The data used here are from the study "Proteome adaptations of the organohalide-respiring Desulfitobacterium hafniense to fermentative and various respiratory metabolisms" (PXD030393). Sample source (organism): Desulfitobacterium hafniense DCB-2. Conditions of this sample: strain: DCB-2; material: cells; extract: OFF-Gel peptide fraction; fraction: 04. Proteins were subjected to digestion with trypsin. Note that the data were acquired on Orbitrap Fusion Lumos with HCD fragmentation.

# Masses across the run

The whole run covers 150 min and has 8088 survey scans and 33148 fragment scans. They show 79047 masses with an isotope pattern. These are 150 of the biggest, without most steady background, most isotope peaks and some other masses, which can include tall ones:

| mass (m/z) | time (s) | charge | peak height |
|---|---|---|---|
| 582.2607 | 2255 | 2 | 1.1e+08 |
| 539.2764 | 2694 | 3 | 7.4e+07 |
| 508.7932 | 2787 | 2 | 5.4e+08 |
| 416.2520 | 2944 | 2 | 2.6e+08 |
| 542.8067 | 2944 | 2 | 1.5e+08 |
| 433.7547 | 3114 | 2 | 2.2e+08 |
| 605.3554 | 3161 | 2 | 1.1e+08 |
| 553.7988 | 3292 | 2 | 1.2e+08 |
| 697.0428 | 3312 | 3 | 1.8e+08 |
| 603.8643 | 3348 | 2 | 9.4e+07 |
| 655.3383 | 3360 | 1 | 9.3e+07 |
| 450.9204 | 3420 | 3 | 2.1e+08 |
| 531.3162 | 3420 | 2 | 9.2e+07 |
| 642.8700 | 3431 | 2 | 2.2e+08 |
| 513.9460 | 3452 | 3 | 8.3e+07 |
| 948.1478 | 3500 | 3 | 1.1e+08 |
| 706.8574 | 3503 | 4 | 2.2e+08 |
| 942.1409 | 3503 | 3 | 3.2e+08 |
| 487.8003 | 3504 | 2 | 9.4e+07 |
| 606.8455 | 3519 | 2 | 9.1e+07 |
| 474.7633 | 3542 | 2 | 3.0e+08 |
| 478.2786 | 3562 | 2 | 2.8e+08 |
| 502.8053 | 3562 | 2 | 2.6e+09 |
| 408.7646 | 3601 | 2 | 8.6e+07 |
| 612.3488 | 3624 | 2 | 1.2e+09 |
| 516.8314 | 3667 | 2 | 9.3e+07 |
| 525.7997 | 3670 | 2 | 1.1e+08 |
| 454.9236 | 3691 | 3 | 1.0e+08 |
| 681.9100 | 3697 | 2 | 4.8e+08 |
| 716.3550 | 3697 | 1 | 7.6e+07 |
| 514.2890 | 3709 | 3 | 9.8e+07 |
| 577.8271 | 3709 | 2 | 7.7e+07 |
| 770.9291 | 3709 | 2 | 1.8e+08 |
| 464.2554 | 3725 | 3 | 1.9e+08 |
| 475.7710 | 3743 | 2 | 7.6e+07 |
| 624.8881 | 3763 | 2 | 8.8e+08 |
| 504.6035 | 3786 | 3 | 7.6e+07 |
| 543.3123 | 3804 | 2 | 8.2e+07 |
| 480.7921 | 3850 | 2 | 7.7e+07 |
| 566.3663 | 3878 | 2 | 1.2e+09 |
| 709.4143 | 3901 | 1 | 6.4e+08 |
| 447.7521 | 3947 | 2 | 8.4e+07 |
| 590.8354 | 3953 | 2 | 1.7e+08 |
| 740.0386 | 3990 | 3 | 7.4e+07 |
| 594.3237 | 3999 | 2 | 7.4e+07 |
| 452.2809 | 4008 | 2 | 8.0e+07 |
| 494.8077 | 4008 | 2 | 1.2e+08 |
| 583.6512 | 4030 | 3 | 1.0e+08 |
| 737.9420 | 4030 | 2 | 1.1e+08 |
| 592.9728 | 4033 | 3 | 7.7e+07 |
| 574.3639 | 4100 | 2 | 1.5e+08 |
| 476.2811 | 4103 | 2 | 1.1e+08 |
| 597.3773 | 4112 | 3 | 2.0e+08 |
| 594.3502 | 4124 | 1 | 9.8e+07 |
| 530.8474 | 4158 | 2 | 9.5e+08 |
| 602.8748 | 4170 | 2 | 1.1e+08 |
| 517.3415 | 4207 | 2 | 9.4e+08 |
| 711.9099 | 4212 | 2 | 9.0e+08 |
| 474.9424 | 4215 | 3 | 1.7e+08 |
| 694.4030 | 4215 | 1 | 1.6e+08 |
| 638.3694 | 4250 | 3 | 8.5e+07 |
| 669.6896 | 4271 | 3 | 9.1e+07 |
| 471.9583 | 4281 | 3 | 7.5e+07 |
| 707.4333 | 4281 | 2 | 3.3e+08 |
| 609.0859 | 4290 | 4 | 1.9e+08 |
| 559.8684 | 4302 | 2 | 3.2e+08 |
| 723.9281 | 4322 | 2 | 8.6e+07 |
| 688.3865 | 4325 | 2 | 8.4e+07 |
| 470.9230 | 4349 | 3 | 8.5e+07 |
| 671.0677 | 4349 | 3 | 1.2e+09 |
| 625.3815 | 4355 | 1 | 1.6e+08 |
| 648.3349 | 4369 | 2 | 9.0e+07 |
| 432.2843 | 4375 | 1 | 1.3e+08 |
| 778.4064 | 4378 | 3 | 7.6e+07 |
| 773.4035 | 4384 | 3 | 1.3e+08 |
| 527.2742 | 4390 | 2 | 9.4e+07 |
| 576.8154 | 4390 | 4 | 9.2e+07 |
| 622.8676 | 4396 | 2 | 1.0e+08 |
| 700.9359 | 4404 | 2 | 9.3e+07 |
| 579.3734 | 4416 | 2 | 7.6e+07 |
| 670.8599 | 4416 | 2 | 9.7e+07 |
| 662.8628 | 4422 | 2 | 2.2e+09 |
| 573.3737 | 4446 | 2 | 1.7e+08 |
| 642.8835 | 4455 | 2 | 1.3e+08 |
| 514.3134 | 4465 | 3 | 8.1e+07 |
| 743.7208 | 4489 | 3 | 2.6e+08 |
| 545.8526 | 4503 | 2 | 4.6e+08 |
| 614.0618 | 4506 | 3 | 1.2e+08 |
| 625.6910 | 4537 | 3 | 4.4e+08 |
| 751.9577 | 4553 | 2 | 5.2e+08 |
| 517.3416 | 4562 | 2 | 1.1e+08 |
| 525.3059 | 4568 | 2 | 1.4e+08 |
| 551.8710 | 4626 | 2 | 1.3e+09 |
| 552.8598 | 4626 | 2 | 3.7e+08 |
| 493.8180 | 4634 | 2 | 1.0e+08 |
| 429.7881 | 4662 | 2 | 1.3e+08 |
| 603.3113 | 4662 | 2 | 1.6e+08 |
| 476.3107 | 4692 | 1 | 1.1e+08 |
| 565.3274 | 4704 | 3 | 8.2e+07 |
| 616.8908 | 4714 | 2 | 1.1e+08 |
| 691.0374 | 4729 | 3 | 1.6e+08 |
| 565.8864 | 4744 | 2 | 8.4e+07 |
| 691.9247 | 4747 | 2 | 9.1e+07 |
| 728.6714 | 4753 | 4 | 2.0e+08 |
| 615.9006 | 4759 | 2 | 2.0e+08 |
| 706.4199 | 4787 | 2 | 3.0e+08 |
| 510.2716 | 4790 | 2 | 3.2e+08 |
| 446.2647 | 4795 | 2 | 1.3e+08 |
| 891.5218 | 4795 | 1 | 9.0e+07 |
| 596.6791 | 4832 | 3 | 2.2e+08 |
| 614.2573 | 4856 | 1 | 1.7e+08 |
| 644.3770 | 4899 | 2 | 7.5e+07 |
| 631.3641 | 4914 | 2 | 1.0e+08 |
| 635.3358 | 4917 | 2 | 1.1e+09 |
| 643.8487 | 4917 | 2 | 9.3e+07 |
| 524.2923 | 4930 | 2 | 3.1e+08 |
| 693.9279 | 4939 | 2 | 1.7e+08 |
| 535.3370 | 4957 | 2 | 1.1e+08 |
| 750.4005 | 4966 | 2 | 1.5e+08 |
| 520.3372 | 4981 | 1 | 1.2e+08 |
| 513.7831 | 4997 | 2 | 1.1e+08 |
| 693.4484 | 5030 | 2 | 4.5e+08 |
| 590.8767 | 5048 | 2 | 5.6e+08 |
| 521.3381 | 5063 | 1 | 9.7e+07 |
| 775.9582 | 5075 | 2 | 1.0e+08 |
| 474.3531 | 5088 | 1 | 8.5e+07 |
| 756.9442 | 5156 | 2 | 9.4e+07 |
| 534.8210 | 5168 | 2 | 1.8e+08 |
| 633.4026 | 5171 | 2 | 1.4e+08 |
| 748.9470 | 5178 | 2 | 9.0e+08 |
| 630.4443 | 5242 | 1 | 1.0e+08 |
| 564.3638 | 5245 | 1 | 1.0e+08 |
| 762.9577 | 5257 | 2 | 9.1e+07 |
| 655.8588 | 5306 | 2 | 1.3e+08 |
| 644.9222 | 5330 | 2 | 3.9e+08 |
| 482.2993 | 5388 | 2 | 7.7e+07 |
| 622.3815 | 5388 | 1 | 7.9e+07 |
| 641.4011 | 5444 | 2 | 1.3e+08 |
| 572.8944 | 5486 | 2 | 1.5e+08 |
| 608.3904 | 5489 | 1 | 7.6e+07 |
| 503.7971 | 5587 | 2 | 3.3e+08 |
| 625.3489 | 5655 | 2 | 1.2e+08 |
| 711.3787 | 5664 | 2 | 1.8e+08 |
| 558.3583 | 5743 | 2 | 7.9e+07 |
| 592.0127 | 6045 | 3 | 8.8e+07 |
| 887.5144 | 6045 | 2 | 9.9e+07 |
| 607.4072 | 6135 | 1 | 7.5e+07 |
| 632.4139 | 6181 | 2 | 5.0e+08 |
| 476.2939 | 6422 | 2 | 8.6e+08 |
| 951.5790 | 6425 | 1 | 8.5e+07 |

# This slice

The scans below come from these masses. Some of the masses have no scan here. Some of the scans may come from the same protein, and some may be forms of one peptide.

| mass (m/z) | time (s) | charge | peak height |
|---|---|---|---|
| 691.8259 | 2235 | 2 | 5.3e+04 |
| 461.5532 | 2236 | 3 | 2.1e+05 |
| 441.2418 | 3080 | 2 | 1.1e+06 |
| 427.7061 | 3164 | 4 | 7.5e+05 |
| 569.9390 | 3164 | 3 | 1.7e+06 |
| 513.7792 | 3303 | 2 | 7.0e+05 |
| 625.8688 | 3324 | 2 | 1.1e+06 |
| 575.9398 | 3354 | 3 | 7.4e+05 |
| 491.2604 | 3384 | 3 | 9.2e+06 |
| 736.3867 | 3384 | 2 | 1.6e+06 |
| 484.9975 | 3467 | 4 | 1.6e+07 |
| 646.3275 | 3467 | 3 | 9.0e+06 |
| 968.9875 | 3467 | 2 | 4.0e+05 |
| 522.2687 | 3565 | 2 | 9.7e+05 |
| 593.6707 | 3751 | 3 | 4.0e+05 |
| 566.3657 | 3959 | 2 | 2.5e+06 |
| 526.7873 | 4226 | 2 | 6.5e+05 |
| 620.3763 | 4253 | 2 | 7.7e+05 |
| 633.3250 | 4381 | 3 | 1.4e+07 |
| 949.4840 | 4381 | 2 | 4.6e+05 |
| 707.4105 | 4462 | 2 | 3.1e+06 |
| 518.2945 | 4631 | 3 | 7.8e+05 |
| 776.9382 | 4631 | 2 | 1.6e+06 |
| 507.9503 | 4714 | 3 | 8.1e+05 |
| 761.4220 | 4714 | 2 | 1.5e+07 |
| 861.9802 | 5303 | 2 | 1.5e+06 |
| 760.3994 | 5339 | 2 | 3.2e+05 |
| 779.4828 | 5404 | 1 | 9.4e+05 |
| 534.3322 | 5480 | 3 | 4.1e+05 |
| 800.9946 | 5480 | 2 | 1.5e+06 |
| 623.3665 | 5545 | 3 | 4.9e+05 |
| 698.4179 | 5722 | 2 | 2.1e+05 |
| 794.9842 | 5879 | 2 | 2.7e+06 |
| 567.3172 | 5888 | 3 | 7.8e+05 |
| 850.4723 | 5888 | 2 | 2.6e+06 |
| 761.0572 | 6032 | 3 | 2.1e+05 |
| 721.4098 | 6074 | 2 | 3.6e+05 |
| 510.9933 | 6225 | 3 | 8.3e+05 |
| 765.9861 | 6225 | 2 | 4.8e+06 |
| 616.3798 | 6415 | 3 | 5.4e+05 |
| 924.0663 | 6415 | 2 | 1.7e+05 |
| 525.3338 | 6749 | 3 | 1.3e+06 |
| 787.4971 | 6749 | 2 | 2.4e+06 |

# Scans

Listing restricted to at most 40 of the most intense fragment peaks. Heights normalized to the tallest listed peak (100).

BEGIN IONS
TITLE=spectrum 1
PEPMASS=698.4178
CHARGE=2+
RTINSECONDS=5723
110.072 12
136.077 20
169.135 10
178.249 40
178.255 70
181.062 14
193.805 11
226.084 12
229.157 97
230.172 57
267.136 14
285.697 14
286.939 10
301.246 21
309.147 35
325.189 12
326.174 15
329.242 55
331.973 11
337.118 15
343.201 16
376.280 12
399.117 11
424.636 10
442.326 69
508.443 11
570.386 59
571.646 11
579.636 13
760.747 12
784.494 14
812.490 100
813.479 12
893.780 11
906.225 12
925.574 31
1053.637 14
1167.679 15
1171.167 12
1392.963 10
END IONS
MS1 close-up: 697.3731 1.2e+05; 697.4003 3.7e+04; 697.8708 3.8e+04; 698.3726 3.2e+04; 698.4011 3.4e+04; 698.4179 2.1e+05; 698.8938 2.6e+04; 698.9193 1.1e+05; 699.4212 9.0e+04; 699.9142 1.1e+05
Marked peaks: {"y2 +PL": 229.16, "y3 +N": 343.20, "b1 +(tmt)-V": 329.24, "b2 +I": 442.33, "b3 +Q": 570.39, "b5 +QN": 812.49, "b6 +L": 925.57, "b7 +Q": 1053.64, "b8 +N": 1167.68, "y3-H2O": 325.19, "y3-NH3": 326.17, "a1": 301.25, "a5": 784.49, "tag ion": 230.17}
Potential peptides:
- (tmt)-VIQQNLQNPL (0.99)

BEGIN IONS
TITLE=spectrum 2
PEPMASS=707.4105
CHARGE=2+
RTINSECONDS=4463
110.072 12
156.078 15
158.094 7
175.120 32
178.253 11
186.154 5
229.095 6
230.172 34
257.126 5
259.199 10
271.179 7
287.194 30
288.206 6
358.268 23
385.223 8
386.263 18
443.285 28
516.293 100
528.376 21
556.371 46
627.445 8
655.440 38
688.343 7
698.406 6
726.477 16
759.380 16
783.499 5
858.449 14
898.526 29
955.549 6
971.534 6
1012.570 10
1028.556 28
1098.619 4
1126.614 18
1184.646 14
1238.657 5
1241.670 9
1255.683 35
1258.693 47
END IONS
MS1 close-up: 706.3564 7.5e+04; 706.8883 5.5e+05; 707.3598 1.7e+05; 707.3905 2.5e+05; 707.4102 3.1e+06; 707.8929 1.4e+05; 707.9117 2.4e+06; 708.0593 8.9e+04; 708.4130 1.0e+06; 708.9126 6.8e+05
Marked peaks: none made
Potential peptides: unidentified

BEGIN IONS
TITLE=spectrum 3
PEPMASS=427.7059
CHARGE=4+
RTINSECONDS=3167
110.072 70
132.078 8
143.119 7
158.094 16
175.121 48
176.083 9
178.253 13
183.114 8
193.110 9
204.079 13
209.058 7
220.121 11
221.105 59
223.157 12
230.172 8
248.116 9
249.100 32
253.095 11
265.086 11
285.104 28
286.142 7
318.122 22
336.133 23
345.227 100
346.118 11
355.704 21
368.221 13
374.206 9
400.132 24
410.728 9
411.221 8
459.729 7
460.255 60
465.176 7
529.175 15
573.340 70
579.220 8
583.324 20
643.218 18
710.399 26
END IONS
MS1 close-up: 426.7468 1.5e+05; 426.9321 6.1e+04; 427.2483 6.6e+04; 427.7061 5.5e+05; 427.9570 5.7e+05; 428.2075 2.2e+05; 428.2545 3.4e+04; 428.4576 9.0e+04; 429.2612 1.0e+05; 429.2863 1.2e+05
Marked peaks: {"y1 +R": 175.12, "y3 +GL": 345.23, "y4 +D": 460.26, "y5 +I": 573.34, "y6 +H": 710.40, "y6++": 355.70, "b2 +M(ox)H": 285.10, "b3 +D": 400.13, "b4 +E": 529.18, "b5 +N": 643.22, "y1-NH3": 158.09, "y7-H2O++": 410.73, "y7-NH3++": 411.22, "b2-CH4SO": 221.11, "b3-CH4SO": 336.13, "b4-CH4SO": 465.18, "b5-CH4SO": 579.22, "int. HD": 253.10, "int. IDG": 286.14, "immonium H": 110.07}
Potential peptides:
- M(ox)HDENLNQHIDGLR (0.90)
- MH(ox)DENLNQHIDGLR (0.10)

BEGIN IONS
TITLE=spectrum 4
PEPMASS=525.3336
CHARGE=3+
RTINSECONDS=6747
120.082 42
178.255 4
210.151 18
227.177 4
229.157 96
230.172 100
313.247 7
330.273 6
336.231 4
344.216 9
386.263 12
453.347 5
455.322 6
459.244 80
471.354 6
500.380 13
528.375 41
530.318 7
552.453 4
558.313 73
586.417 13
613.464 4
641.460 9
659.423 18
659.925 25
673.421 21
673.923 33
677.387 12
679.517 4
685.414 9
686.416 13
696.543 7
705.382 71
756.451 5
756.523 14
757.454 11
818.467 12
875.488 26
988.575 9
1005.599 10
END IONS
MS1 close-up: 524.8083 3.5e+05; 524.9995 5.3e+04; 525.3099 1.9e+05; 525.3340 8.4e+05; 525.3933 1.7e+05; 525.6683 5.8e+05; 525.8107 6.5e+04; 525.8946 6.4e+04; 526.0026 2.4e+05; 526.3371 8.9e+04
Marked peaks: {"y2 +PL": 229.16, "y3 +K(tmt)": 586.42, "y5 +GL": 756.52, "b1 +(tmt)-N": 344.22, "b2 +D": 459.24, "b3 +V": 558.31, "b4 +F": 705.38, "b5 +L": 818.47, "b6 +G": 875.49, "b7 +L": 988.58, "b8++ +K(tmt)": 673.42, "a3": 530.32, "a4": 677.39, "int. K(tmt)P": 455.32, "int. LK(tmt)": 471.35, "int. GLK(tmt)": 528.38, "int. LGLK(tmt)": 641.46, "immonium F": 120.08, "tag ion": 230.17, "b8++ 13C": 673.92}
Potential peptides:
- (tmt)-NDVFLGLK(tmt)PL (0.99)

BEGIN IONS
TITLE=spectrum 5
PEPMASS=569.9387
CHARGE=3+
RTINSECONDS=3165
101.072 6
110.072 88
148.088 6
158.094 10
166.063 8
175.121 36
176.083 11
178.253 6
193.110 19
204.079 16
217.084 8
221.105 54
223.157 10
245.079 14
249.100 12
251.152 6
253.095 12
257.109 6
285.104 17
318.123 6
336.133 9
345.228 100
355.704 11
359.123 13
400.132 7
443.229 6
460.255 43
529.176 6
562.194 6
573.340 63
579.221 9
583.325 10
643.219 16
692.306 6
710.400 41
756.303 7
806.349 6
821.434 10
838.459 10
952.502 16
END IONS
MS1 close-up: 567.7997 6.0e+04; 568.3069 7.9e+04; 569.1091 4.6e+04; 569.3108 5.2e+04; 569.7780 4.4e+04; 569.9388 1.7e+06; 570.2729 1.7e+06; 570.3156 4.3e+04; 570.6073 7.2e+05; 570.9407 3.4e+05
Same neutral mass as scan 3, at another charge and at about the same time. Recurring here: that scan's b4, b5, y1, y3, y4, y5, y6 and y6++.
Marked peaks: {"y1 +R": 175.12, "y3 +GL": 345.23, "y4 +D": 460.26, "y5 +I": 573.34, "y6 +H": 710.40, "y6++": 355.70, "y7 +Q": 838.46, "y8 +N": 952.50, "b2 +M(ox)H": 285.10, "b3 +D": 400.13, "b4 +E": 529.18, "b5 +N": 643.22, "b6 +L": 756.30, "y1-NH3": 158.09, "y4-NH3": 443.23, "y7-NH3": 821.43, "b2-CH4SO": 221.11, "b3-CH4SO": 336.13, "b5-CH4SO": 579.22, "b6-CH4SO": 692.31, "b7-CH4SO": 806.35, "a2": 257.11, "int. DE-CO": 217.08, "int. HI-CO": 223.16, "int. DE": 245.08, "int. HI": 251.15, "int. HD": 253.10, "int. DEN": 359.12, "immonium Q": 101.07, "immonium H": 110.07}
Potential peptides:
- M(ox)HDENLNQHIDGLR (0.85)
- MH(ox)DENLNQHIDGLR (0.15)

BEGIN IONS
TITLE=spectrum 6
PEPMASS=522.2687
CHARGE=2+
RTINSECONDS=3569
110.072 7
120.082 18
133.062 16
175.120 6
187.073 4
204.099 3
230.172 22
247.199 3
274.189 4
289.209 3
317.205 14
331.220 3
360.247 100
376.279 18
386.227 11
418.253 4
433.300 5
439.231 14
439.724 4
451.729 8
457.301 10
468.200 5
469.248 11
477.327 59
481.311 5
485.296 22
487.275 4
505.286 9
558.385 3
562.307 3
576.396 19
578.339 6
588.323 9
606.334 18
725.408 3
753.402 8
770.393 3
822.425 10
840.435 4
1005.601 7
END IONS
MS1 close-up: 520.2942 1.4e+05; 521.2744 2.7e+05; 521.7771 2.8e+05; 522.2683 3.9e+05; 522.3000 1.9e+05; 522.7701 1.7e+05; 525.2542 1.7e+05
Marked peaks: {"y1 +N": 133.06, "y2 +A": 204.10, "b1 +(tmt)-T": 331.22, "b2 +S": 418.25, "b3 +S": 505.29, "b4 +T": 606.33, "b5 +F": 753.40, "b6 +S": 840.44, "y2-NH3": 187.07, "b3-H2O": 487.28, "b4-H2O": 588.32, "b6-H2O": 822.43, "a4": 578.34, "a5": 725.41, "immonium F": 120.08, "tag ion": 230.17}
Potential peptides:
- (tmt)-TSSTFSAN (0.99)

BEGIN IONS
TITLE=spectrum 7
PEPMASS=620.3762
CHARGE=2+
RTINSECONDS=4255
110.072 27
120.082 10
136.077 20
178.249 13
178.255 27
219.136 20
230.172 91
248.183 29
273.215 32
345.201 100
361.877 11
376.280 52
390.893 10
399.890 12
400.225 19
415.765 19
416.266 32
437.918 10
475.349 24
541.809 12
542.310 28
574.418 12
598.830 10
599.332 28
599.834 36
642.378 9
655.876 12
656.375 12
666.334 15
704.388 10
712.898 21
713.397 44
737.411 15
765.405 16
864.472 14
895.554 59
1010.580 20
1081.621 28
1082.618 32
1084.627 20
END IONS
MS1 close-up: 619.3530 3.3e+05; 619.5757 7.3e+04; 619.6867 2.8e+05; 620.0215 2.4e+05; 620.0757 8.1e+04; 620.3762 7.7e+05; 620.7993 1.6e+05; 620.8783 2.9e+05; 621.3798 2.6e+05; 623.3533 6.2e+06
Marked peaks: {"y1 +K(tmt)": 376.28, "y2 +V": 475.35, "y3 +V": 574.42, "y6 +GYT": 895.55, "b1 +(tmt)-N(deam)": 345.20, "b4 +GYT": 666.33, "b5 +V": 765.41, "b6 +V": 864.47, "a5": 737.41, "immonium Y": 136.08, "tag ion": 230.17}
Potential peptides:
- (tmt)-N(deam)GYTVVK(tmt) (0.95)

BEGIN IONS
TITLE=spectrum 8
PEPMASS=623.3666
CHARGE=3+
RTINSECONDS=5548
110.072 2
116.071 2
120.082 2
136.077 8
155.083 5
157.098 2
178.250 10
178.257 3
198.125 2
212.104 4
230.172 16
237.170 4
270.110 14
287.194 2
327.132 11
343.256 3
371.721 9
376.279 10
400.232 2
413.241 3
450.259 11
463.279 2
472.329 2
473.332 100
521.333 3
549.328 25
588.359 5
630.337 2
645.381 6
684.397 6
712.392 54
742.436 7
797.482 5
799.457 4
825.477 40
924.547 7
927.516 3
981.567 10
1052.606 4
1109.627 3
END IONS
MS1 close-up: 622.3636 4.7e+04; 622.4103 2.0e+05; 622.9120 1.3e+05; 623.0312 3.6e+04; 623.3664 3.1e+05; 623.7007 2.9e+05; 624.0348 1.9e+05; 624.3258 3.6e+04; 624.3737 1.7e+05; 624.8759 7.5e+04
Marked peaks: {"y1 +K(tmt)": 376.28, "y2 +P": 473.33, "y2++": 237.17, "b1 +(tmt)-G": 287.19, "b2 +Y": 450.26, "b3 +V": 549.33, "b4 +Y": 712.39, "b5 +L": 825.48, "b6 +V": 924.55, "b7 +G": 981.57, "b8 +A": 1052.61, "b9 +G": 1109.63, "a3": 521.33, "a4": 684.40, "a5": 797.48, "int. GP": 155.08, "int. VG": 157.10, "int. GPG": 212.10, "immonium Y": 136.08, "tag ion": 230.17}
Potential peptides:
- (tmt)-GYVYLVGAGPGEPK(tmt) via the M+3 peak (0.99)

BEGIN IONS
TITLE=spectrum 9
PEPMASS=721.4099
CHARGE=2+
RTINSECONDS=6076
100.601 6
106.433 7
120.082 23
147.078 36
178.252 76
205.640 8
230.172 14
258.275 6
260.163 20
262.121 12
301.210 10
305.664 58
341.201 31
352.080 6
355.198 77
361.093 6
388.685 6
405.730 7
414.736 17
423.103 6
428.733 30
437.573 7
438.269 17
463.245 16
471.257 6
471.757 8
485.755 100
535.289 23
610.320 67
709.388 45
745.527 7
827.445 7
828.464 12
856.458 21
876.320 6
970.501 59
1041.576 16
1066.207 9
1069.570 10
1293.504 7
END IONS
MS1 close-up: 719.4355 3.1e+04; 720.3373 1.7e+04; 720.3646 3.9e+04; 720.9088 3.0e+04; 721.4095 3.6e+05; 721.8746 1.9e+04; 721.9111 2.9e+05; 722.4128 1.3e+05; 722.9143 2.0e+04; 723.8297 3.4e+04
Marked peaks: {"y1 +Q": 147.08, "y2 +L": 260.16, "b1 +(tmt)-A": 301.21, "b2 +H": 438.27, "b4 +GD": 610.32, "b5 +V": 709.39, "b5++": 355.20, "b6 +F": 856.46, "b6++": 428.73, "b7 +N": 970.50, "b7++": 485.76, "b8 +V": 1069.57, "b8++": 535.29, "a6": 828.46, "a8": 1041.58, "int. FN": 262.12, "immonium F": 120.08, "tag ion": 230.17}
Potential peptides:
- (tmt)-AHGDVFNVLLQ (0.99)

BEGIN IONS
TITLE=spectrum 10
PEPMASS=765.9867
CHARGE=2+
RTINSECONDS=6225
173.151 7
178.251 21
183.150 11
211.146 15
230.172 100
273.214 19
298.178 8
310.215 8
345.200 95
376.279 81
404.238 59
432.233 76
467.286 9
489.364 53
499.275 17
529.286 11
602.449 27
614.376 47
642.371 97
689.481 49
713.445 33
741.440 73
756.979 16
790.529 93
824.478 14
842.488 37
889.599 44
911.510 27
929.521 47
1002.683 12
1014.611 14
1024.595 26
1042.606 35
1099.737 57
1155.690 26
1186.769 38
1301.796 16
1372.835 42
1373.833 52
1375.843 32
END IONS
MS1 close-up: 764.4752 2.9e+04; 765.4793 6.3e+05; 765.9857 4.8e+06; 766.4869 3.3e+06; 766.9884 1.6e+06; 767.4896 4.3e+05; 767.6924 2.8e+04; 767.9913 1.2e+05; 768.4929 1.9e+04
Marked peaks: {"y1 +K(tmt)": 376.28, "y2 +L": 489.36, "y3 +L": 602.45, "y4 +S": 689.48, "y5 +T": 790.53, "y6 +V": 889.60, "y7 +L": 1002.68, "y8 +P": 1099.74, "y9 +S": 1186.77, "b1 +(tmt)-D": 345.20, "b2 +S": 432.23, "b3 +P": 529.29, "b4 +L": 642.37, "b5 +V": 741.44, "b6 +T": 842.49, "b7 +S": 929.52, "b8 +L": 1042.61, "b9 +L": 1155.69, "b6-H2O": 824.48, "b7-H2O": 911.51, "b8-H2O": 1024.60, "a2": 404.24, "a4": 614.38, "a5": 713.45, "a8": 1014.61, "prec-H2O++": 756.98, "int. PL-CO": 183.15, "int. PL": 211.15, "int. SPL": 298.18, "int. PLV": 310.22, "tag ion": 230.17}
Potential peptides:
- (tmt)-DSPLVTSLLK(tmt) (0.99)

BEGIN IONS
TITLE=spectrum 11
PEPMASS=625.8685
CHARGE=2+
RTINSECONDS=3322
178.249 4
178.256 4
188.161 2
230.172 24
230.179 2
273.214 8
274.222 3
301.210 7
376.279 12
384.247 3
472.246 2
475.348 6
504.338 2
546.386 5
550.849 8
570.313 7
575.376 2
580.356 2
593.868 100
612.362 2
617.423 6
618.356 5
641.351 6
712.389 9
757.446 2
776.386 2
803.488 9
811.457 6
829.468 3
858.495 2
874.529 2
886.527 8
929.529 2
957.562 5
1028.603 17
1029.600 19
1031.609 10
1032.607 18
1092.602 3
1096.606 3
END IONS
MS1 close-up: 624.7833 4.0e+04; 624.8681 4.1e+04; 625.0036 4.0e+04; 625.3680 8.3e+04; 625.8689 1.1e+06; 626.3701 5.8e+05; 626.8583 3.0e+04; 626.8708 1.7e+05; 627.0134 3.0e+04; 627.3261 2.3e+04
Marked peaks: {"y1 +K(tmt)": 376.28, "y2 +V": 475.35, "y3 +A": 546.39, "y4 +A": 617.42, "y6 +GE": 803.49, "b1 +(tmt)-A": 301.21, "b6": 776.39, "y7-CH4SO": 886.53, "b2-CH4SO": 384.25, "b4-CH4SO": 570.31, "b5-CH4SO": 641.35, "b6-CH4SO": 712.39, "b7-CH4SO": 811.46, "a1": 273.21, "prec-CH4SO++": 593.87, "tag ion": 230.17}
Potential peptides:
- (tmt)-AM(ox)GEAAVK(tmt) (0.99)

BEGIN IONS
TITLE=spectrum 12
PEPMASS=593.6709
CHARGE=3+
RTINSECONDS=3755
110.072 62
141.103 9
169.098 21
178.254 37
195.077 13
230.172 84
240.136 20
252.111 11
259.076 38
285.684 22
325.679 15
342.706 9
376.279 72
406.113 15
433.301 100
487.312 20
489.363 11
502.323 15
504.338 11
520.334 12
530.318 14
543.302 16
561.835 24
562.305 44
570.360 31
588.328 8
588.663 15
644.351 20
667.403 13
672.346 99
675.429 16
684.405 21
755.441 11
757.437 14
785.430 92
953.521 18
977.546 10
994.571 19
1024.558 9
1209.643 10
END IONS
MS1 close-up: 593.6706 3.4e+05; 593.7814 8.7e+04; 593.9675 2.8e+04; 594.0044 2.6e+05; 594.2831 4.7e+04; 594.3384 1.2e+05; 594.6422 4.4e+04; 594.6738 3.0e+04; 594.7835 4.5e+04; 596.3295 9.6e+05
Marked peaks: {"y1 +K(tmt)": 376.28, "y2 +G": 433.30, "y3 +H": 570.36, "y3++": 285.68, "y4 +N": 684.41, "y4++": 342.71, "y5 +A": 755.44, "y8 +PAA": 994.57, "b3 +(tmt)-PSE": 543.30, "b4 +E": 672.35, "b5 +I": 785.43, "b7 +PA": 953.52, "b8 +A": 1024.56, "b10 +AN": 1209.64, "y8-NH3": 977.55, "a4": 644.35, "a5": 757.44, "int. PA-CO": 141.10, "int. PA": 169.10, "int. PAA": 240.14, "int. NH": 252.11, "immonium H": 110.07, "tag ion": 230.17}
Potential peptides:
- (tmt)-PSEEIPAAANHGK(tmt) (0.99)

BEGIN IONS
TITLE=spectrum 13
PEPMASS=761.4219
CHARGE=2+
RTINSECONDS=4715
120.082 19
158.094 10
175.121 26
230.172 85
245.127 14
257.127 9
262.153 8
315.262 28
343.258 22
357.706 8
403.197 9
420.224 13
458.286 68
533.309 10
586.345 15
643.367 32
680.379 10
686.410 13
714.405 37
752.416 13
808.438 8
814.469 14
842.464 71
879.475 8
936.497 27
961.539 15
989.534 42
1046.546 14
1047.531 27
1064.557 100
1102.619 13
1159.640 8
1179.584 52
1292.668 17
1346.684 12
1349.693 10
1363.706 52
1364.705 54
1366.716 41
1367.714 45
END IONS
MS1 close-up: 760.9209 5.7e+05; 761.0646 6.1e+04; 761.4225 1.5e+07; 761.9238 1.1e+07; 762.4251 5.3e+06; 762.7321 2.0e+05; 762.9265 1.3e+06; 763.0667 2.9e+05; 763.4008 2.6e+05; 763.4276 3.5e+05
Marked peaks: {"y1 +R": 175.12, "y2 +S": 262.15, "y4 +GT": 420.22, "y5 +I": 533.31, "y6 +F": 680.38, "y7 +Q": 808.44, "y8 +A": 879.48, "y9 +G": 936.50, "y10 +Q": 1064.56, "y11 +D": 1179.58, "b1 +(tmt)-I": 343.26, "b2 +D": 458.29, "b3 +Q": 586.35, "b4 +G": 643.37, "b5 +A": 714.41, "b6 +Q": 842.46, "b7 +F": 989.53, "b8 +I": 1102.62, "b9 +G": 1159.64, "y1-NH3": 158.09, "y2-NH3": 245.13, "y4-NH3": 403.20, "y10-H2O": 1046.55, "y10-NH3": 1047.53, "a1": 315.26, "a5": 686.41, "a6": 814.47, "a7": 961.54, "prec-H2O++": 752.42, "int. QGA": 257.13, "immonium F": 120.08, "tag ion": 230.17}
Potential peptides:
- (tmt)-IDQGAQFIGTSR (0.99)

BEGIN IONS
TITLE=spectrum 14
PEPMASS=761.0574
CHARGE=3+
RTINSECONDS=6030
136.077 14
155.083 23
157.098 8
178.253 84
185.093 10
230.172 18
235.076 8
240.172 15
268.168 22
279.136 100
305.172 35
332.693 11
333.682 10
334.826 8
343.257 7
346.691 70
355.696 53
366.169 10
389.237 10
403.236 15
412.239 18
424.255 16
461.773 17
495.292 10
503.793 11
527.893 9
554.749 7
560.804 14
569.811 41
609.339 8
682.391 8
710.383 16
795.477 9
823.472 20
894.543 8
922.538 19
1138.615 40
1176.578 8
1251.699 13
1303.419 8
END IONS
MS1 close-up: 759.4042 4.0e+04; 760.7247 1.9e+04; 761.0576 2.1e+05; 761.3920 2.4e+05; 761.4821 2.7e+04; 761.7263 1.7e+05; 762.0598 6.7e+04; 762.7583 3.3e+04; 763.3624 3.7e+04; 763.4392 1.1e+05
Marked peaks: {"y2 +PY": 279.14, "y3 +S": 366.17, "b2 +(tmt)-GH": 424.26, "b3 +A": 495.29, "b4 +N": 609.34, "b4++": 305.17, "b5 +T": 710.38, "b5++": 355.70, "b6 +L": 823.47, "b6++": 412.24, "b7 +V": 922.54, "b7++": 461.77, "b9 +TD": 1138.62, "b9++": 569.81, "b10 +L": 1251.70, "b5-H2O++": 346.69, "b6-H2O++": 403.24, "b9-H2O++": 560.80, "a5": 682.39, "a6": 795.48, "a7": 894.54, "int. SP-CO": 157.10, "int. SP": 185.09, "immonium Y": 136.08, "tag ion": 230.17}
Potential peptides:
- (tmt)-GHANTLVTDLP(ox)GIYSMSPY (0.75)
- (tmt)-GHANTLVTDLPGIYSM(ox)SPY (0.25)

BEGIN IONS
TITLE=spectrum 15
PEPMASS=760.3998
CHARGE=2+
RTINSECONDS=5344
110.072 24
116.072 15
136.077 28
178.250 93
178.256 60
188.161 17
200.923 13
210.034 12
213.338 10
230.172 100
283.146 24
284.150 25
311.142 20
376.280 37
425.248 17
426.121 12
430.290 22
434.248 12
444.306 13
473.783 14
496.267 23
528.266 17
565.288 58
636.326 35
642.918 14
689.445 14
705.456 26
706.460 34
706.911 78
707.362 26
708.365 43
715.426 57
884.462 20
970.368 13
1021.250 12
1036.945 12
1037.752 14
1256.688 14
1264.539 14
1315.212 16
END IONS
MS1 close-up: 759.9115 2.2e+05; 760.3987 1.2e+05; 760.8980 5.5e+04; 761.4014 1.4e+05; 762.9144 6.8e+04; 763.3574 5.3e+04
Marked peaks: none made
Potential peptides: no peptide assigned

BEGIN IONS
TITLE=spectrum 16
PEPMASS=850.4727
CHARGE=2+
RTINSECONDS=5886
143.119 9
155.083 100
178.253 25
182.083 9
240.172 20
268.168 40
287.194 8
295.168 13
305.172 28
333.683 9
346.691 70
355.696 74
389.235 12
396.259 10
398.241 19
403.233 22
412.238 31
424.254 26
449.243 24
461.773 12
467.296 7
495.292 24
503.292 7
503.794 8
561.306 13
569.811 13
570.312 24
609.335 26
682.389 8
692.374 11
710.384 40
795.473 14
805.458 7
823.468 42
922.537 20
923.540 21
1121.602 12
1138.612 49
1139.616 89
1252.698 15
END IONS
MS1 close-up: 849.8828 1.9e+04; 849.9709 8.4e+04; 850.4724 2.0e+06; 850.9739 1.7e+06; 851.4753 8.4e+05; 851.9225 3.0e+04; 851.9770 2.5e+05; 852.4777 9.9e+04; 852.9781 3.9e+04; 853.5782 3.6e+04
Marked peaks: {"y1 +Y": 182.08, "y2 +I": 295.17, "y4 +PG": 449.24, "b1 +(tmt)-G": 287.19, "b2 +H": 424.25, "b3 +A": 495.29, "b4 +N": 609.34, "b5 +T": 710.38, "b6 +L": 823.47, "b7 +V": 922.54, "b7++": 461.77, "b9 +TD": 1138.61, "b9++": 569.81, "b5-H2O": 692.37, "b6-H2O": 805.46, "b8-H2O++": 503.29, "a2": 396.26, "a3": 467.30, "a5": 682.39, "a6": 795.47, "int. LPG": 268.17, "b8-H2O++ 13C": 503.79, "b7 13C": 923.54}
Potential peptides:
- (tmt)-GHANTLVTDLPGIY (0.99)

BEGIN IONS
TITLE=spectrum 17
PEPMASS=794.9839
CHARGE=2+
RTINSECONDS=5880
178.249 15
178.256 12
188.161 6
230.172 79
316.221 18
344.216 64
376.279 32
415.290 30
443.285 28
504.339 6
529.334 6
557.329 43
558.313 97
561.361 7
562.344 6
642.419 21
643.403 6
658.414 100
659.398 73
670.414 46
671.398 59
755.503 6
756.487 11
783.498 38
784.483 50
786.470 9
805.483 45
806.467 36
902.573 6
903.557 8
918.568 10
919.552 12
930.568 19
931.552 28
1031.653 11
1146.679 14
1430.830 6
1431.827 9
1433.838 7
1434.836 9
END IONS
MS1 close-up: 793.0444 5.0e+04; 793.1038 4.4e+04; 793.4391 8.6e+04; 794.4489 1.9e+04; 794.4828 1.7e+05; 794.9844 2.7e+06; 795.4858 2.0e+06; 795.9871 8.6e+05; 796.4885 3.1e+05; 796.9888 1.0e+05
Marked peaks: {"y1 +K(tmt)": 376.28, "y6": 918.57, "y7 +L": 1031.65, "b4": 558.31, "b5 +L": 671.40, "a5": 643.40, "prec-NH3++": 786.47, "tag ion": 230.17}
Potential peptides:
- (tmt)-GAAELTGVVWK(tmt) (0.50)

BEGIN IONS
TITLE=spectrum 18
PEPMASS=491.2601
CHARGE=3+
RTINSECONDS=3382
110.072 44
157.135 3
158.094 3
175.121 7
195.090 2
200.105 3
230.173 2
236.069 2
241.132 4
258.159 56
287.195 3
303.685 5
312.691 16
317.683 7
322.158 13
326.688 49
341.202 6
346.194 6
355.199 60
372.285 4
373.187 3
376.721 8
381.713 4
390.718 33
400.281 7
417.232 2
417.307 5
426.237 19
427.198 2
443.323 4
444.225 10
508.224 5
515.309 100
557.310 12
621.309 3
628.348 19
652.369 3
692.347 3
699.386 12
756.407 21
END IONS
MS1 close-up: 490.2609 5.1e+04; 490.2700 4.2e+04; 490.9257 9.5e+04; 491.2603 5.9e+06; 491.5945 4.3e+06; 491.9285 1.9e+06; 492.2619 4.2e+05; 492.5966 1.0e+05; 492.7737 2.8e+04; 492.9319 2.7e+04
Marked peaks: {"y1 +R": 175.12, "y2 +M(ox)": 322.16, "y4 +AD": 508.22, "y5 +I": 621.31, "y6 +A": 692.35, "b1 +(tmt)-G": 287.20, "b2 +L": 400.28, "b3 +D": 515.31, "b4 +H": 652.37, "b4++": 326.69, "b5++ +G": 355.20, "b6++ +A": 390.72, "b7++ +A": 426.24, "y1-NH3": 158.09, "y2-CH4SO": 258.16, "y4-CH4SO": 444.23, "y5-CH4SO": 557.31, "y6-CH4SO": 628.35, "y7-CH4SO": 699.39, "y7-H2O++": 373.19, "y8-CH4SO": 756.41, "b4-H2O++": 317.68, "b5-H2O++": 346.19, "b6-H2O++": 381.71, "b7-H2O++": 417.23, "a2": 372.29, "int. HG": 195.09, "int. GAA": 200.11, "immonium H": 110.07, "tag ion": 230.17}
Potential peptides:
- (tmt)-GLDHGAAIADM(ox)R (0.99)

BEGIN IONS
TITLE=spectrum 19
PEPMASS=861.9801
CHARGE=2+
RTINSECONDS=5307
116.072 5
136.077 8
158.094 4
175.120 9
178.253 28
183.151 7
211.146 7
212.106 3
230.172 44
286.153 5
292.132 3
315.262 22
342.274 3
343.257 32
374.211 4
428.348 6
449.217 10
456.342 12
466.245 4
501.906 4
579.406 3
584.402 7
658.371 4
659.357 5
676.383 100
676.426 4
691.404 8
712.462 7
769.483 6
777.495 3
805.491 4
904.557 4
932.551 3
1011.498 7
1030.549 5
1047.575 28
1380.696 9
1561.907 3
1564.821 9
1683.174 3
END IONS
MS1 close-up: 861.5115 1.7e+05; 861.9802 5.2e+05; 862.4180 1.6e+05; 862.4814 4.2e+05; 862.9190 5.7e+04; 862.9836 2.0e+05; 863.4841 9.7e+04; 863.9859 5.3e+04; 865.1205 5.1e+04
Marked peaks: {"y1 +R": 175.12, "y4 +YGA": 466.25, "y6 +PI": 676.38, "y9 +GYD": 1011.50, "y12 +IQQ": 1380.70, "b1 +(tmt)-I": 343.26, "b2 +I": 456.34, "b3 +Q": 584.40, "b4 +Q": 712.46, "b5 +G": 769.48, "b6 +Y": 932.55, "b7 +D": 1047.58, "y1-NH3": 158.09, "y3-NH3": 286.15, "y4-NH3": 449.22, "y6-NH3": 659.36, "b7-NH3": 1030.55, "a1": 315.26, "a2": 428.35, "a6": 904.56, "int. PI-CO": 183.15, "int. PI": 211.15, "int. YGA": 292.13, "int. PIY": 374.21, "immonium Y": 136.08, "tag ion": 230.17}
Potential peptides:
- (tmt)-IIQQGYDPIYGAR (0.99)

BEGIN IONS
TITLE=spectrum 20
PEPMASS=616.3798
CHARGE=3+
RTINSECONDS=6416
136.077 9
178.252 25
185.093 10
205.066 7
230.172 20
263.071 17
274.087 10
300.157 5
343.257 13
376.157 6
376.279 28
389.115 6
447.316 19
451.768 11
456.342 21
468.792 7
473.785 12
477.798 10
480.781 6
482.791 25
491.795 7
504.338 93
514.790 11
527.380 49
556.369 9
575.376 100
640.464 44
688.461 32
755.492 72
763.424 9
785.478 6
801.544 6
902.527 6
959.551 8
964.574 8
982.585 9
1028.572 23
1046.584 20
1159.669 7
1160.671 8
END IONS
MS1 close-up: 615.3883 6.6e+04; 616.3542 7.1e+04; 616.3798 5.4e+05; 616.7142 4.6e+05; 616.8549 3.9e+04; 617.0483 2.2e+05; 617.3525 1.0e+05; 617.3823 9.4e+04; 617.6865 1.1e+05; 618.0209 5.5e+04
Marked peaks: {"y1 +K(tmt)": 376.28, "y2 +A": 447.32, "y3 +G": 504.34, "y4 +A": 575.38, "y5 +I": 688.46, "y6 +L": 801.54, "b1 +(tmt)-I": 343.26, "b2 +I": 456.34, "b3 +A": 527.38, "b4 +L": 640.46, "b5 +D": 755.49, "b6 +M(ox)": 902.53, "b7 +G": 959.55, "b8 +S": 1046.58, "b9 +L": 1159.67, "b8-CH4SO": 982.59, "b8-H2O": 1028.57, "int. M(ox)G": 205.07, "int. DM(ox)": 263.07, "int. ALD": 300.16, "int. LDM(ox)": 376.16, "tag ion": 230.17, "b9 13C": 1160.67}
Potential peptides:
- (tmt)-IIALDM(ox)GSLIAGAK(tmt) (0.99)

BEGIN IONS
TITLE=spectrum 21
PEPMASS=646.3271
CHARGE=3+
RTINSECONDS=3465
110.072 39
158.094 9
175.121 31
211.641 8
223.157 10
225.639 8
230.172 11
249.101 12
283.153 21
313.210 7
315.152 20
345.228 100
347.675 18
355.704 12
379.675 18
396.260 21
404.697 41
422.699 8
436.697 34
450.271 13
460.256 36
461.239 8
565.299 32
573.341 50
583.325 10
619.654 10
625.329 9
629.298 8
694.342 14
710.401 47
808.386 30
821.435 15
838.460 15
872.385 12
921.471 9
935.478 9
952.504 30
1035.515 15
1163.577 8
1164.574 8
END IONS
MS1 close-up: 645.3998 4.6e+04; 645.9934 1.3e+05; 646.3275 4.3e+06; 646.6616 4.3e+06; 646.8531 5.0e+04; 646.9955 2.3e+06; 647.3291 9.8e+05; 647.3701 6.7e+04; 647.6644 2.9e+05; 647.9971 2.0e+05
Against scan 3, the neutral mass is about 229.16 Da heavier. The peaks in common include that scan's y1, y3, y4, y5, y6 and y6++. Shifted by that mass: that scan's b3 to 629.30, b5 to 872.39.
Marked peaks: {"y1 +R": 175.12, "y3 +GL": 345.23, "y4 +D": 460.26, "y5 +I": 573.34, "y6 +H": 710.40, "y6++": 355.70, "y7 +Q": 838.46, "y8 +N": 952.50, "b3 +(tmt)-M(ox)HD": 629.30, "b3++": 315.15, "b4++ +E": 379.68, "b5 +N": 872.39, "b5++": 436.70, "y1-NH3": 158.09, "y7-NH3": 821.44, "y8-NH3": 935.48, "b2-CH4SO": 450.27, "b3-CH4SO": 565.30, "b4-CH4SO": 694.34, "b5-CH4SO": 808.39, "b6-CH4SO": 921.47, "b7-CH4SO": 1035.52, "b8-CH4SO": 1163.58, "immonium H": 110.07, "tag ion": 230.17, "b8-CH4SO 13C": 1164.57}
Potential peptides:
- (tmt)-M(ox)HDENLNQHIDGLR (0.99)

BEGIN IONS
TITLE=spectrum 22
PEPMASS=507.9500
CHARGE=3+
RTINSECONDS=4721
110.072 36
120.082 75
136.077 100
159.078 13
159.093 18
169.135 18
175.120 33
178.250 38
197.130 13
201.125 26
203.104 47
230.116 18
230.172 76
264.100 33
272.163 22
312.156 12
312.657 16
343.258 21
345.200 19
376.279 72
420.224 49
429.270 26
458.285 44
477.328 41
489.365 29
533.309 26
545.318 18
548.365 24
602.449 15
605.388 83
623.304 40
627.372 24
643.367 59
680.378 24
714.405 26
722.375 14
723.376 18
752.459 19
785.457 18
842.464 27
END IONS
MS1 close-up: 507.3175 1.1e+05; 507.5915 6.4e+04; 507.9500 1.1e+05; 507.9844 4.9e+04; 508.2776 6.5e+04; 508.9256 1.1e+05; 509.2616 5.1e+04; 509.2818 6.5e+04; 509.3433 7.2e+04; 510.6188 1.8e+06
The same neutral mass as scan 13, in a different charge state and at about the same time. Recurring here: scan 13's b2, b4, b5, b6, y1, y4, y5 and y6.
Marked peaks: {"y1 +R": 175.12, "y4 +GTS": 420.22, "y5 +I": 533.31, "y6 +F": 680.38, "b1 +(tmt)-I": 343.26, "b2 +D": 458.29, "b4 +QG": 643.37, "b5 +A": 714.41, "b6 +Q": 842.46, "int. IGT": 272.16, "immonium F": 120.08, "tag ion": 230.17}
Potential peptides:
- (tmt)-IDQGAQFIGTSR (0.99)

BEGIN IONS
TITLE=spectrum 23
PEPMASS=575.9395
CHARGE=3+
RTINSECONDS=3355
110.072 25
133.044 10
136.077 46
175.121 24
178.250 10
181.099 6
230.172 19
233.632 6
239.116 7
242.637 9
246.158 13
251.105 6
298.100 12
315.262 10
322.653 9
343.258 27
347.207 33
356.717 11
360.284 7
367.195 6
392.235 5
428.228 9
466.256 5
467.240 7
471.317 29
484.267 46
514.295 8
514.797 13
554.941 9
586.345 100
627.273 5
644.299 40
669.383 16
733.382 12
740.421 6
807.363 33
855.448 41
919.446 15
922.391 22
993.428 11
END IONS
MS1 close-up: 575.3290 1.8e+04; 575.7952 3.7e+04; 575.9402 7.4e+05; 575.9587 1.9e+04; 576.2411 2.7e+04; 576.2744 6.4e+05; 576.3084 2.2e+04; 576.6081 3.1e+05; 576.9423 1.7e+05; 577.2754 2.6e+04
Marked peaks: {"y1 +R": 175.12, "y2 +A": 246.16, "y3 +T": 347.21, "y4 +H": 484.27, "y4++": 242.64, "y5 +C(cam)": 644.30, "y5++": 322.65, "y6 +Y": 807.36, "y7 +D": 922.39, "y8 +A": 993.43, "b1 +(tmt)-L": 343.26, "b2 +Q": 471.32, "b3 +D": 586.35, "b4 +M(ox)": 733.38, "b6 +AD": 919.45, "y4-H2O": 466.26, "y4-NH3": 467.24, "y4-H2O++": 233.63, "y5-NH3": 627.27, "b4-CH4SO": 669.38, "b5-CH4SO": 740.42, "b6-CH4SO": 855.45, "a1": 315.26, "int. HT": 239.12, "int. C(cam)H": 298.10, "immonium H": 110.07, "immonium C(cam)": 133.04, "immonium Y": 136.08, "tag ion": 230.17}
Potential peptides:
- (tmt)-LQDM(ox)ADYC(cam)HTAR (0.99)

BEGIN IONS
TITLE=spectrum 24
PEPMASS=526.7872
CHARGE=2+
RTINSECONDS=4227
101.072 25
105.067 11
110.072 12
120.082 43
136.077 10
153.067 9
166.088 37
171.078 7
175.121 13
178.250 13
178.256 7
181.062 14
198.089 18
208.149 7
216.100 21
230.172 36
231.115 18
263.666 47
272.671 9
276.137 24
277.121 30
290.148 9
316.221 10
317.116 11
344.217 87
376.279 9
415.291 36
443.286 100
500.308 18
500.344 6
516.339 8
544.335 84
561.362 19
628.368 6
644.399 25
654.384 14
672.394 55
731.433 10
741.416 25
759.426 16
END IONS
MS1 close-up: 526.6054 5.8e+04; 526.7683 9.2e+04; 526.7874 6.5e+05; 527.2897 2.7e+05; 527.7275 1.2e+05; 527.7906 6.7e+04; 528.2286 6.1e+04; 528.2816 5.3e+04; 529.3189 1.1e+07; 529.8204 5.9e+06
Marked peaks: {"y1 +F": 166.09, "b1 +(tmt)-N": 344.22, "b2 +V": 443.29, "b3 +T": 544.34, "b4 +Q": 672.39, "b5 +S": 759.43, "y2-H2O": 276.14, "y2-NH3": 277.12, "b4-H2O": 654.38, "b5-H2O": 741.42, "a1": 316.22, "a2": 415.29, "a3": 516.34, "a4": 644.40, "a5": 731.43, "int. QS-H2O": 198.09, "int. QS": 216.10, "immonium Q": 101.07, "immonium F": 120.08, "tag ion": 230.17}
Potential peptides:
- (tmt)-NVTQSQF (0.99)

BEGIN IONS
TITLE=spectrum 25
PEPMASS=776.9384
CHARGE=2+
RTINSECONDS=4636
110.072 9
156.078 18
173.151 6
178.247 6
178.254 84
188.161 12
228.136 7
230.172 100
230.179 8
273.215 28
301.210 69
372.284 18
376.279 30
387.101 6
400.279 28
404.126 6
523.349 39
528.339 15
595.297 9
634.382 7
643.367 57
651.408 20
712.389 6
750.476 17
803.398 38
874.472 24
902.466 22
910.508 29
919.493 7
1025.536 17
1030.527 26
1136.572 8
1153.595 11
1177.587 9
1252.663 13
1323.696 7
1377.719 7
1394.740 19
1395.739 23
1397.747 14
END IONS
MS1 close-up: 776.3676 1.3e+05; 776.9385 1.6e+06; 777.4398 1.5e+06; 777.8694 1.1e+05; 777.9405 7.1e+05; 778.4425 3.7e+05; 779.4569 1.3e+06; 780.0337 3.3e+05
Marked peaks: {"y1 +K(tmt)": 376.28, "y2 +F": 523.35, "y3 +Q": 651.41, "y4 +V": 750.48, "y5 +C(cam)": 910.51, "y6 +D": 1025.54, "y7 +Q": 1153.60, "y8 +V": 1252.66, "b1 +(tmt)-A": 301.21, "b2 +V": 400.28, "b3 +Q": 528.34, "b4 +D": 643.37, "b5 +C(cam)": 803.40, "b6 +V": 902.47, "b7 +Q": 1030.53, "b8 +F": 1177.59, "y3-NH3": 634.38, "y7-NH3": 1136.57, "a1": 273.22, "a2": 372.28, "a6": 874.47, "int. VQ": 228.14, "int. QDC(cam)": 404.13, "tag ion": 230.17}
Potential peptides:
- (tmt)-AVQDC(cam)VQFK(tmt) (0.99)

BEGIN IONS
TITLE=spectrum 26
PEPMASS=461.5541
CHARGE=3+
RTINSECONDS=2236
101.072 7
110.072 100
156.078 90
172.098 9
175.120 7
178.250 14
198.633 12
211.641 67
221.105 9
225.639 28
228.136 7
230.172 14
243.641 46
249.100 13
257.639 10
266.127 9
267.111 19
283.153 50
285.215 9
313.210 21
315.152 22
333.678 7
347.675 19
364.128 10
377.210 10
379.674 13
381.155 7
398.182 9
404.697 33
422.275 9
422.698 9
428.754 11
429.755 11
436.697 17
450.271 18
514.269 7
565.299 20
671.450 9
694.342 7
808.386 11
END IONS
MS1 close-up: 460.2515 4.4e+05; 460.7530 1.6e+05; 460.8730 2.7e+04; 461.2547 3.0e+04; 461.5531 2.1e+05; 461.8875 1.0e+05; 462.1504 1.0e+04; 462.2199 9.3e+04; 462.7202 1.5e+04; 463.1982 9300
Against scan 21, the neutral mass is about 554.32 Da lighter. Recurring here: that scan's b3++, b4++ and b5++. Shifted by that mass: scan 21's y6 to 156.08 (y1 here), y8 to 398.18 (y3 here).
Marked peaks: {"y1 +H": 156.08, "y3 +NQ": 398.18, "b1 +(tmt)-M(ox)": 377.21, "b2 +H": 514.27, "b2++": 257.64, "b3++ +D": 315.15, "b4++ +E": 379.67, "b5++ +N": 436.70, "y2-H2O": 266.13, "y2-NH3": 267.11, "y3-NH3": 381.16, "b2-CH4SO": 450.27, "b3-CH4SO": 565.30, "b4-CH4SO": 694.34, "b5-CH4SO": 808.39, "immonium Q": 101.07, "immonium H": 110.07, "tag ion": 230.17}
Potential peptides:
- (tmt)-M(ox)HDENLNQH (0.98)

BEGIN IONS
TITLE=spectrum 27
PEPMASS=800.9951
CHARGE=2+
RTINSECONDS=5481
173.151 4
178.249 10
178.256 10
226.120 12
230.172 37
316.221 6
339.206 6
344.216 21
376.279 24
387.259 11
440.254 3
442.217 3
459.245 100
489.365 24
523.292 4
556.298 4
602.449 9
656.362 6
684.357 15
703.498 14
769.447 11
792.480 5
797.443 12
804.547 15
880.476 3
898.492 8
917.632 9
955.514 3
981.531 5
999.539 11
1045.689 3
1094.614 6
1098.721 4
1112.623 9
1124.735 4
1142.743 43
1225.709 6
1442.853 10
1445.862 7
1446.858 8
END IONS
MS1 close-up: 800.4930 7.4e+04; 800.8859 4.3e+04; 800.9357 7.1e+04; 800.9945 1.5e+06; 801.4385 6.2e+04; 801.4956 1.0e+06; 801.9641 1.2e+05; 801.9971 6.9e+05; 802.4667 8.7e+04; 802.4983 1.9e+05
Marked peaks: {"y1 +K(tmt)": 376.28, "y2 +L": 489.37, "y3 +I": 602.45, "y4 +T": 703.50, "y5 +T": 804.55, "y6 +L": 917.63, "y7 +Q": 1045.69, "y8 +P": 1142.74, "b1 +(tmt)-N": 344.22, "b2 +D": 459.25, "b3 +P": 556.30, "b4 +Q": 684.36, "b5 +L": 797.44, "b6 +T": 898.49, "b7 +T": 999.54, "b8 +I": 1112.62, "b9 +L": 1225.71, "y8-H2O": 1124.74, "b2-NH3": 442.22, "b6-H2O": 880.48, "b7-H2O": 981.53, "b8-H2O": 1094.61, "a1": 316.22, "a4": 656.36, "a5": 769.45, "prec-NH3++": 792.48, "int. PQ": 226.12, "int. PQL": 339.21, "int. PQLT": 440.25, "tag ion": 230.17}
Potential peptides:
- (tmt)-NDPQLTTILK(tmt) (0.99)

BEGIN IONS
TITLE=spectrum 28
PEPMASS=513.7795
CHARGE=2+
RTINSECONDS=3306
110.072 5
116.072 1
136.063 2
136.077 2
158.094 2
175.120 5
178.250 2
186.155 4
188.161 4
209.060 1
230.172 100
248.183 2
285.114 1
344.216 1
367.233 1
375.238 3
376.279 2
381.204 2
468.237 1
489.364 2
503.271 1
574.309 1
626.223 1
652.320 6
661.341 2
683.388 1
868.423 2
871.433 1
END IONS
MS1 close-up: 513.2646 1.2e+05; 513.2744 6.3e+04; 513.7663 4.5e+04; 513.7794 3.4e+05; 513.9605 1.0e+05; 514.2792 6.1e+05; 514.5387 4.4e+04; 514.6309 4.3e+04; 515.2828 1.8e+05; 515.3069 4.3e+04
Marked peaks: none made
Potential peptides: no peptide assigned

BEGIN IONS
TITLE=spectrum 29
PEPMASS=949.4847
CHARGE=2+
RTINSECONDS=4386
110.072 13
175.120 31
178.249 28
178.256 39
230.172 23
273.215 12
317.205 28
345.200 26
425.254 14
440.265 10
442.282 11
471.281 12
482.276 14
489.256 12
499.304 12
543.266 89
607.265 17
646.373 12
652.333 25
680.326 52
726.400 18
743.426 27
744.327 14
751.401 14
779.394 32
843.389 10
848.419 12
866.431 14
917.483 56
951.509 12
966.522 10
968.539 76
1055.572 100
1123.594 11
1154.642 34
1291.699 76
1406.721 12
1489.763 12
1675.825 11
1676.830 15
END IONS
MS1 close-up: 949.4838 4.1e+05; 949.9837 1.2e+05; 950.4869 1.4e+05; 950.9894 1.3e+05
Marked peaks: {"y1 +R": 175.12, "y4 +PGI": 442.28, "y5 +G": 499.30, "y6 +F": 646.37, "y7 +P": 743.43, "y10 +PGA": 968.54, "y11 +S": 1055.57, "y12 +V": 1154.64, "y13 +H": 1291.70, "y14 +D": 1406.72, "b1 +(tmt)-D": 345.20, "b3 +M(ox)D": 607.27, "b4 +H": 744.33, "b5 +V": 843.39, "y4-NH3": 425.25, "y5-NH3": 482.28, "y7-NH3": 726.40, "y10-NH3": 951.51, "y15-CH4SO": 1489.76, "b3-CH4SO": 543.27, "b4-CH4SO": 680.33, "b5-CH4SO": 779.39, "b6-CH4SO": 866.43, "a1": 317.21, "prec-CH4SO++": 917.48, "immonium H": 110.07, "tag ion": 230.17}
Potential peptides:
- (tmt)-DM(ox)DHVSPGAPFGPGIR (0.99)

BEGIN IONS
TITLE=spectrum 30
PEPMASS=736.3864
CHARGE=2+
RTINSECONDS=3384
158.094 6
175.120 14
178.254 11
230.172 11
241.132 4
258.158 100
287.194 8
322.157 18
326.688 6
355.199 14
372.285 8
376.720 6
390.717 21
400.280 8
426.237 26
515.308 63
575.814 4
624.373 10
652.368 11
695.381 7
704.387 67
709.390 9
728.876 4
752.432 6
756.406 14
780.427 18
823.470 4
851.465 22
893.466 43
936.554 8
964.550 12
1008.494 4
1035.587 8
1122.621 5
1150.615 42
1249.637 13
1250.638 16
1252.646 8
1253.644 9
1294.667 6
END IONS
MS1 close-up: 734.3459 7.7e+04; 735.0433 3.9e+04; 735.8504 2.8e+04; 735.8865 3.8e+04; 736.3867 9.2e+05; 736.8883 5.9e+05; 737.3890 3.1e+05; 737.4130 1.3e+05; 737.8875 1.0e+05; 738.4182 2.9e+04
Same neutral mass as scan 18, at another charge and at about the same time. The peaks in common include scan 18's b1, b2, b3, b4, b6++, b7++, y1 and y2.
Marked peaks: {"y1 +R": 175.12, "y2 +M(ox)": 322.16, "b1 +(tmt)-G": 287.19, "b2 +L": 400.28, "b3 +D": 515.31, "b4 +H": 652.37, "b5 +G": 709.39, "b6 +A": 780.43, "b6++": 390.72, "b7 +A": 851.47, "b7++": 426.24, "b8 +I": 964.55, "b9 +A": 1035.59, "b10 +D": 1150.62, "b10++": 575.81, "y1-NH3": 158.09, "y2-CH4SO": 258.16, "y8-CH4SO": 756.41, "y9-CH4SO": 893.47, "y10-CH4SO": 1008.49, "a2": 372.29, "a4": 624.37, "a6": 752.43, "a7": 823.47, "a8": 936.55, "a10": 1122.62, "prec-CH4SO++": 704.39, "tag ion": 230.17}
Potential peptides:
- (tmt)-GLDHGAAIADM(ox)R (0.99)

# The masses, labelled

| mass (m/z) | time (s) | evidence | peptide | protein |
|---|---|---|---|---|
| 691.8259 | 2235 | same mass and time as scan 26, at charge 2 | (tmt)-M(ox)HDENLNQH | Dipeptidase (B8FX75) |
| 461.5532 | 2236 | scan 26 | (tmt)-M(ox)HDENLNQH | Dipeptidase (B8FX75) |
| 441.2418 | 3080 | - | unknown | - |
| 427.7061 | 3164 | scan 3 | M(ox)HDENLNQHIDGLR (site uncertain) | Dipeptidase (B8FX75) |
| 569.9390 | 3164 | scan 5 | M(ox)HDENLNQHIDGLR (site uncertain) | Dipeptidase (B8FX75) |
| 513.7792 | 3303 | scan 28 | unknown | - |
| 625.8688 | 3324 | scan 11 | (tmt)-AM(ox)GEAAVK(tmt) | Biotin carboxylase (B8FQ64) |
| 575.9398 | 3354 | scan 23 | (tmt)-LQDM(ox)ADYC(cam)HTAR | DNA helicase RecQ (B8FYM8) |
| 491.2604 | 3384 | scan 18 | (tmt)-GLDHGAAIADM(ox)R | Ferrous iron transport protein B (B8G0U1) |
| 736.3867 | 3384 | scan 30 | (tmt)-GLDHGAAIADM(ox)R | Ferrous iron transport protein B (B8G0U1) |
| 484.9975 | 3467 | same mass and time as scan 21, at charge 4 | (tmt)-M(ox)HDENLNQHIDGLR | Dipeptidase (B8FX75) |
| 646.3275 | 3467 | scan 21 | (tmt)-M(ox)HDENLNQHIDGLR | Dipeptidase (B8FX75) |
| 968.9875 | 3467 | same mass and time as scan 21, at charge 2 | (tmt)-M(ox)HDENLNQHIDGLR | Dipeptidase (B8FX75) |
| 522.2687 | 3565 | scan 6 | (tmt)-TSSTFSAN | Polymer-forming cytoskeletal protein (B8FVN9) |
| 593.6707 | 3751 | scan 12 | (tmt)-PSEEIPAAANHGK(tmt) | Polymer-forming cytoskeletal protein (B8FVN9) |
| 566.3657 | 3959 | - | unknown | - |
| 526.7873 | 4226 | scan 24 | (tmt)-NVTQSQF | Radical SAM domain protein (B8FYM5) |
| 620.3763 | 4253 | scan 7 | (tmt)-N(deam)GYTVVK(tmt) | map |
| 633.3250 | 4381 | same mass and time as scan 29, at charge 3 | (tmt)-DM(ox)DHVSPGAPFGPGIR | Dipeptidase (B8FX75) |
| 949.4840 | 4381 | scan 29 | (tmt)-DM(ox)DHVSPGAPFGPGIR | Dipeptidase (B8FX75) |
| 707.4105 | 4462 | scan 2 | unknown | - |
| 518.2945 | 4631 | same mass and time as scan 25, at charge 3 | (tmt)-AVQDC(cam)VQFK(tmt) | Dipeptidase (B8FX75) |
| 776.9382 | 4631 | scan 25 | (tmt)-AVQDC(cam)VQFK(tmt) | Dipeptidase (B8FX75) |
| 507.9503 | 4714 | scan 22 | (tmt)-IDQGAQFIGTSR | Polymer-forming cytoskeletal protein (B8FVN9) |
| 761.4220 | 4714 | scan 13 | (tmt)-IDQGAQFIGTSR | Polymer-forming cytoskeletal protein (B8FVN9) |
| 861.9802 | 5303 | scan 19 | (tmt)-IIQQGYDPIYGAR | clpB |
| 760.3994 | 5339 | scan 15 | unknown | - |
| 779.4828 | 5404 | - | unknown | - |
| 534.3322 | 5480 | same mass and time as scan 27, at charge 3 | (tmt)-NDPQLTTILK(tmt) | Transcriptional regulator, XRE family (B8FWR5) |
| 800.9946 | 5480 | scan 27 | (tmt)-NDPQLTTILK(tmt) | Transcriptional regulator, XRE family (B8FWR5) |
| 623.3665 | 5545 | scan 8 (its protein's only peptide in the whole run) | (tmt)-GYVYLVGAGPGEPK(tmt) via the M+3 peak | uroporphyrinogen-III C-methyltransferase (B8FVX9) (rests on one peptide) |
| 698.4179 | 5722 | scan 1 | (tmt)-VIQQNLQNPL | clpB |
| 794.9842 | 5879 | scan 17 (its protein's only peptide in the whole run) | (tmt)-GAAELTGVVWK(tmt) (only a guess) | Methyl-accepting chemotaxis sensory transducer (B8FV44), if the peptide is right (rests on one peptide) |
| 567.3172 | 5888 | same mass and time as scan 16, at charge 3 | (tmt)-GHANTLVTDLPGIY | Ferrous iron transport protein B (B8G0U1) |
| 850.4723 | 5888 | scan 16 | (tmt)-GHANTLVTDLPGIY | Ferrous iron transport protein B (B8G0U1) |
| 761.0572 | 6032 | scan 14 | (tmt)-GHANTLVTDLP(ox)GIYSMSPY (site uncertain) | Ferrous iron transport protein B (B8G0U1) |
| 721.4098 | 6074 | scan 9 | (tmt)-AHGDVFNVLLQ | clpB |
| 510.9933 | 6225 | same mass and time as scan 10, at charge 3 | (tmt)-DSPLVTSLLK(tmt) | Dipeptidase (B8FX75) |
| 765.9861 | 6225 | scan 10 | (tmt)-DSPLVTSLLK(tmt) | Dipeptidase (B8FX75) |
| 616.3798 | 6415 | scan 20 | (tmt)-IIALDM(ox)GSLIAGAK(tmt) | clpB |
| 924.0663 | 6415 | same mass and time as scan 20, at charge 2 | (tmt)-IIALDM(ox)GSLIAGAK(tmt) | clpB |
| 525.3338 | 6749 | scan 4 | (tmt)-NDVFLGLK(tmt)PL | DUF1330 domain-containing protein (B8FUT8) |
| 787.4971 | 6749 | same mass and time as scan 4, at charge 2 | (tmt)-NDVFLGLK(tmt)PL | DUF1330 domain-containing protein (B8FUT8) |

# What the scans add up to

- Scans 1, 9, 19 and 20: 4 peptides of Chaperone protein ClpB (clpB, B8FXB9). These scans cover residues 240-253, 685-695, 807-819 and 824-833 of its 864 residues.
- Scans 3, 5, 10, 21, 25, 26 and 29: 5 peptides of Dipeptidase (Dhaf_2770, B8FX75). These scans cover residues 1-14, 20-28, 32-47 and 388-397 of its 467 residues.
- Scans 6, 12, 13 and 22: 3 peptides of Polymer-forming cytoskeletal protein (Dhaf_4436, B8FVN9). These scans cover residues 11-18, 109-120 and 131-143 of its 187 residues.
- Scans 14, 16, 18 and 30: 3 peptides of Ferrous iron transport protein B (Dhaf_0292, B8G0U1). These scans cover residues 159-177 and 357-368 of its 784 residues.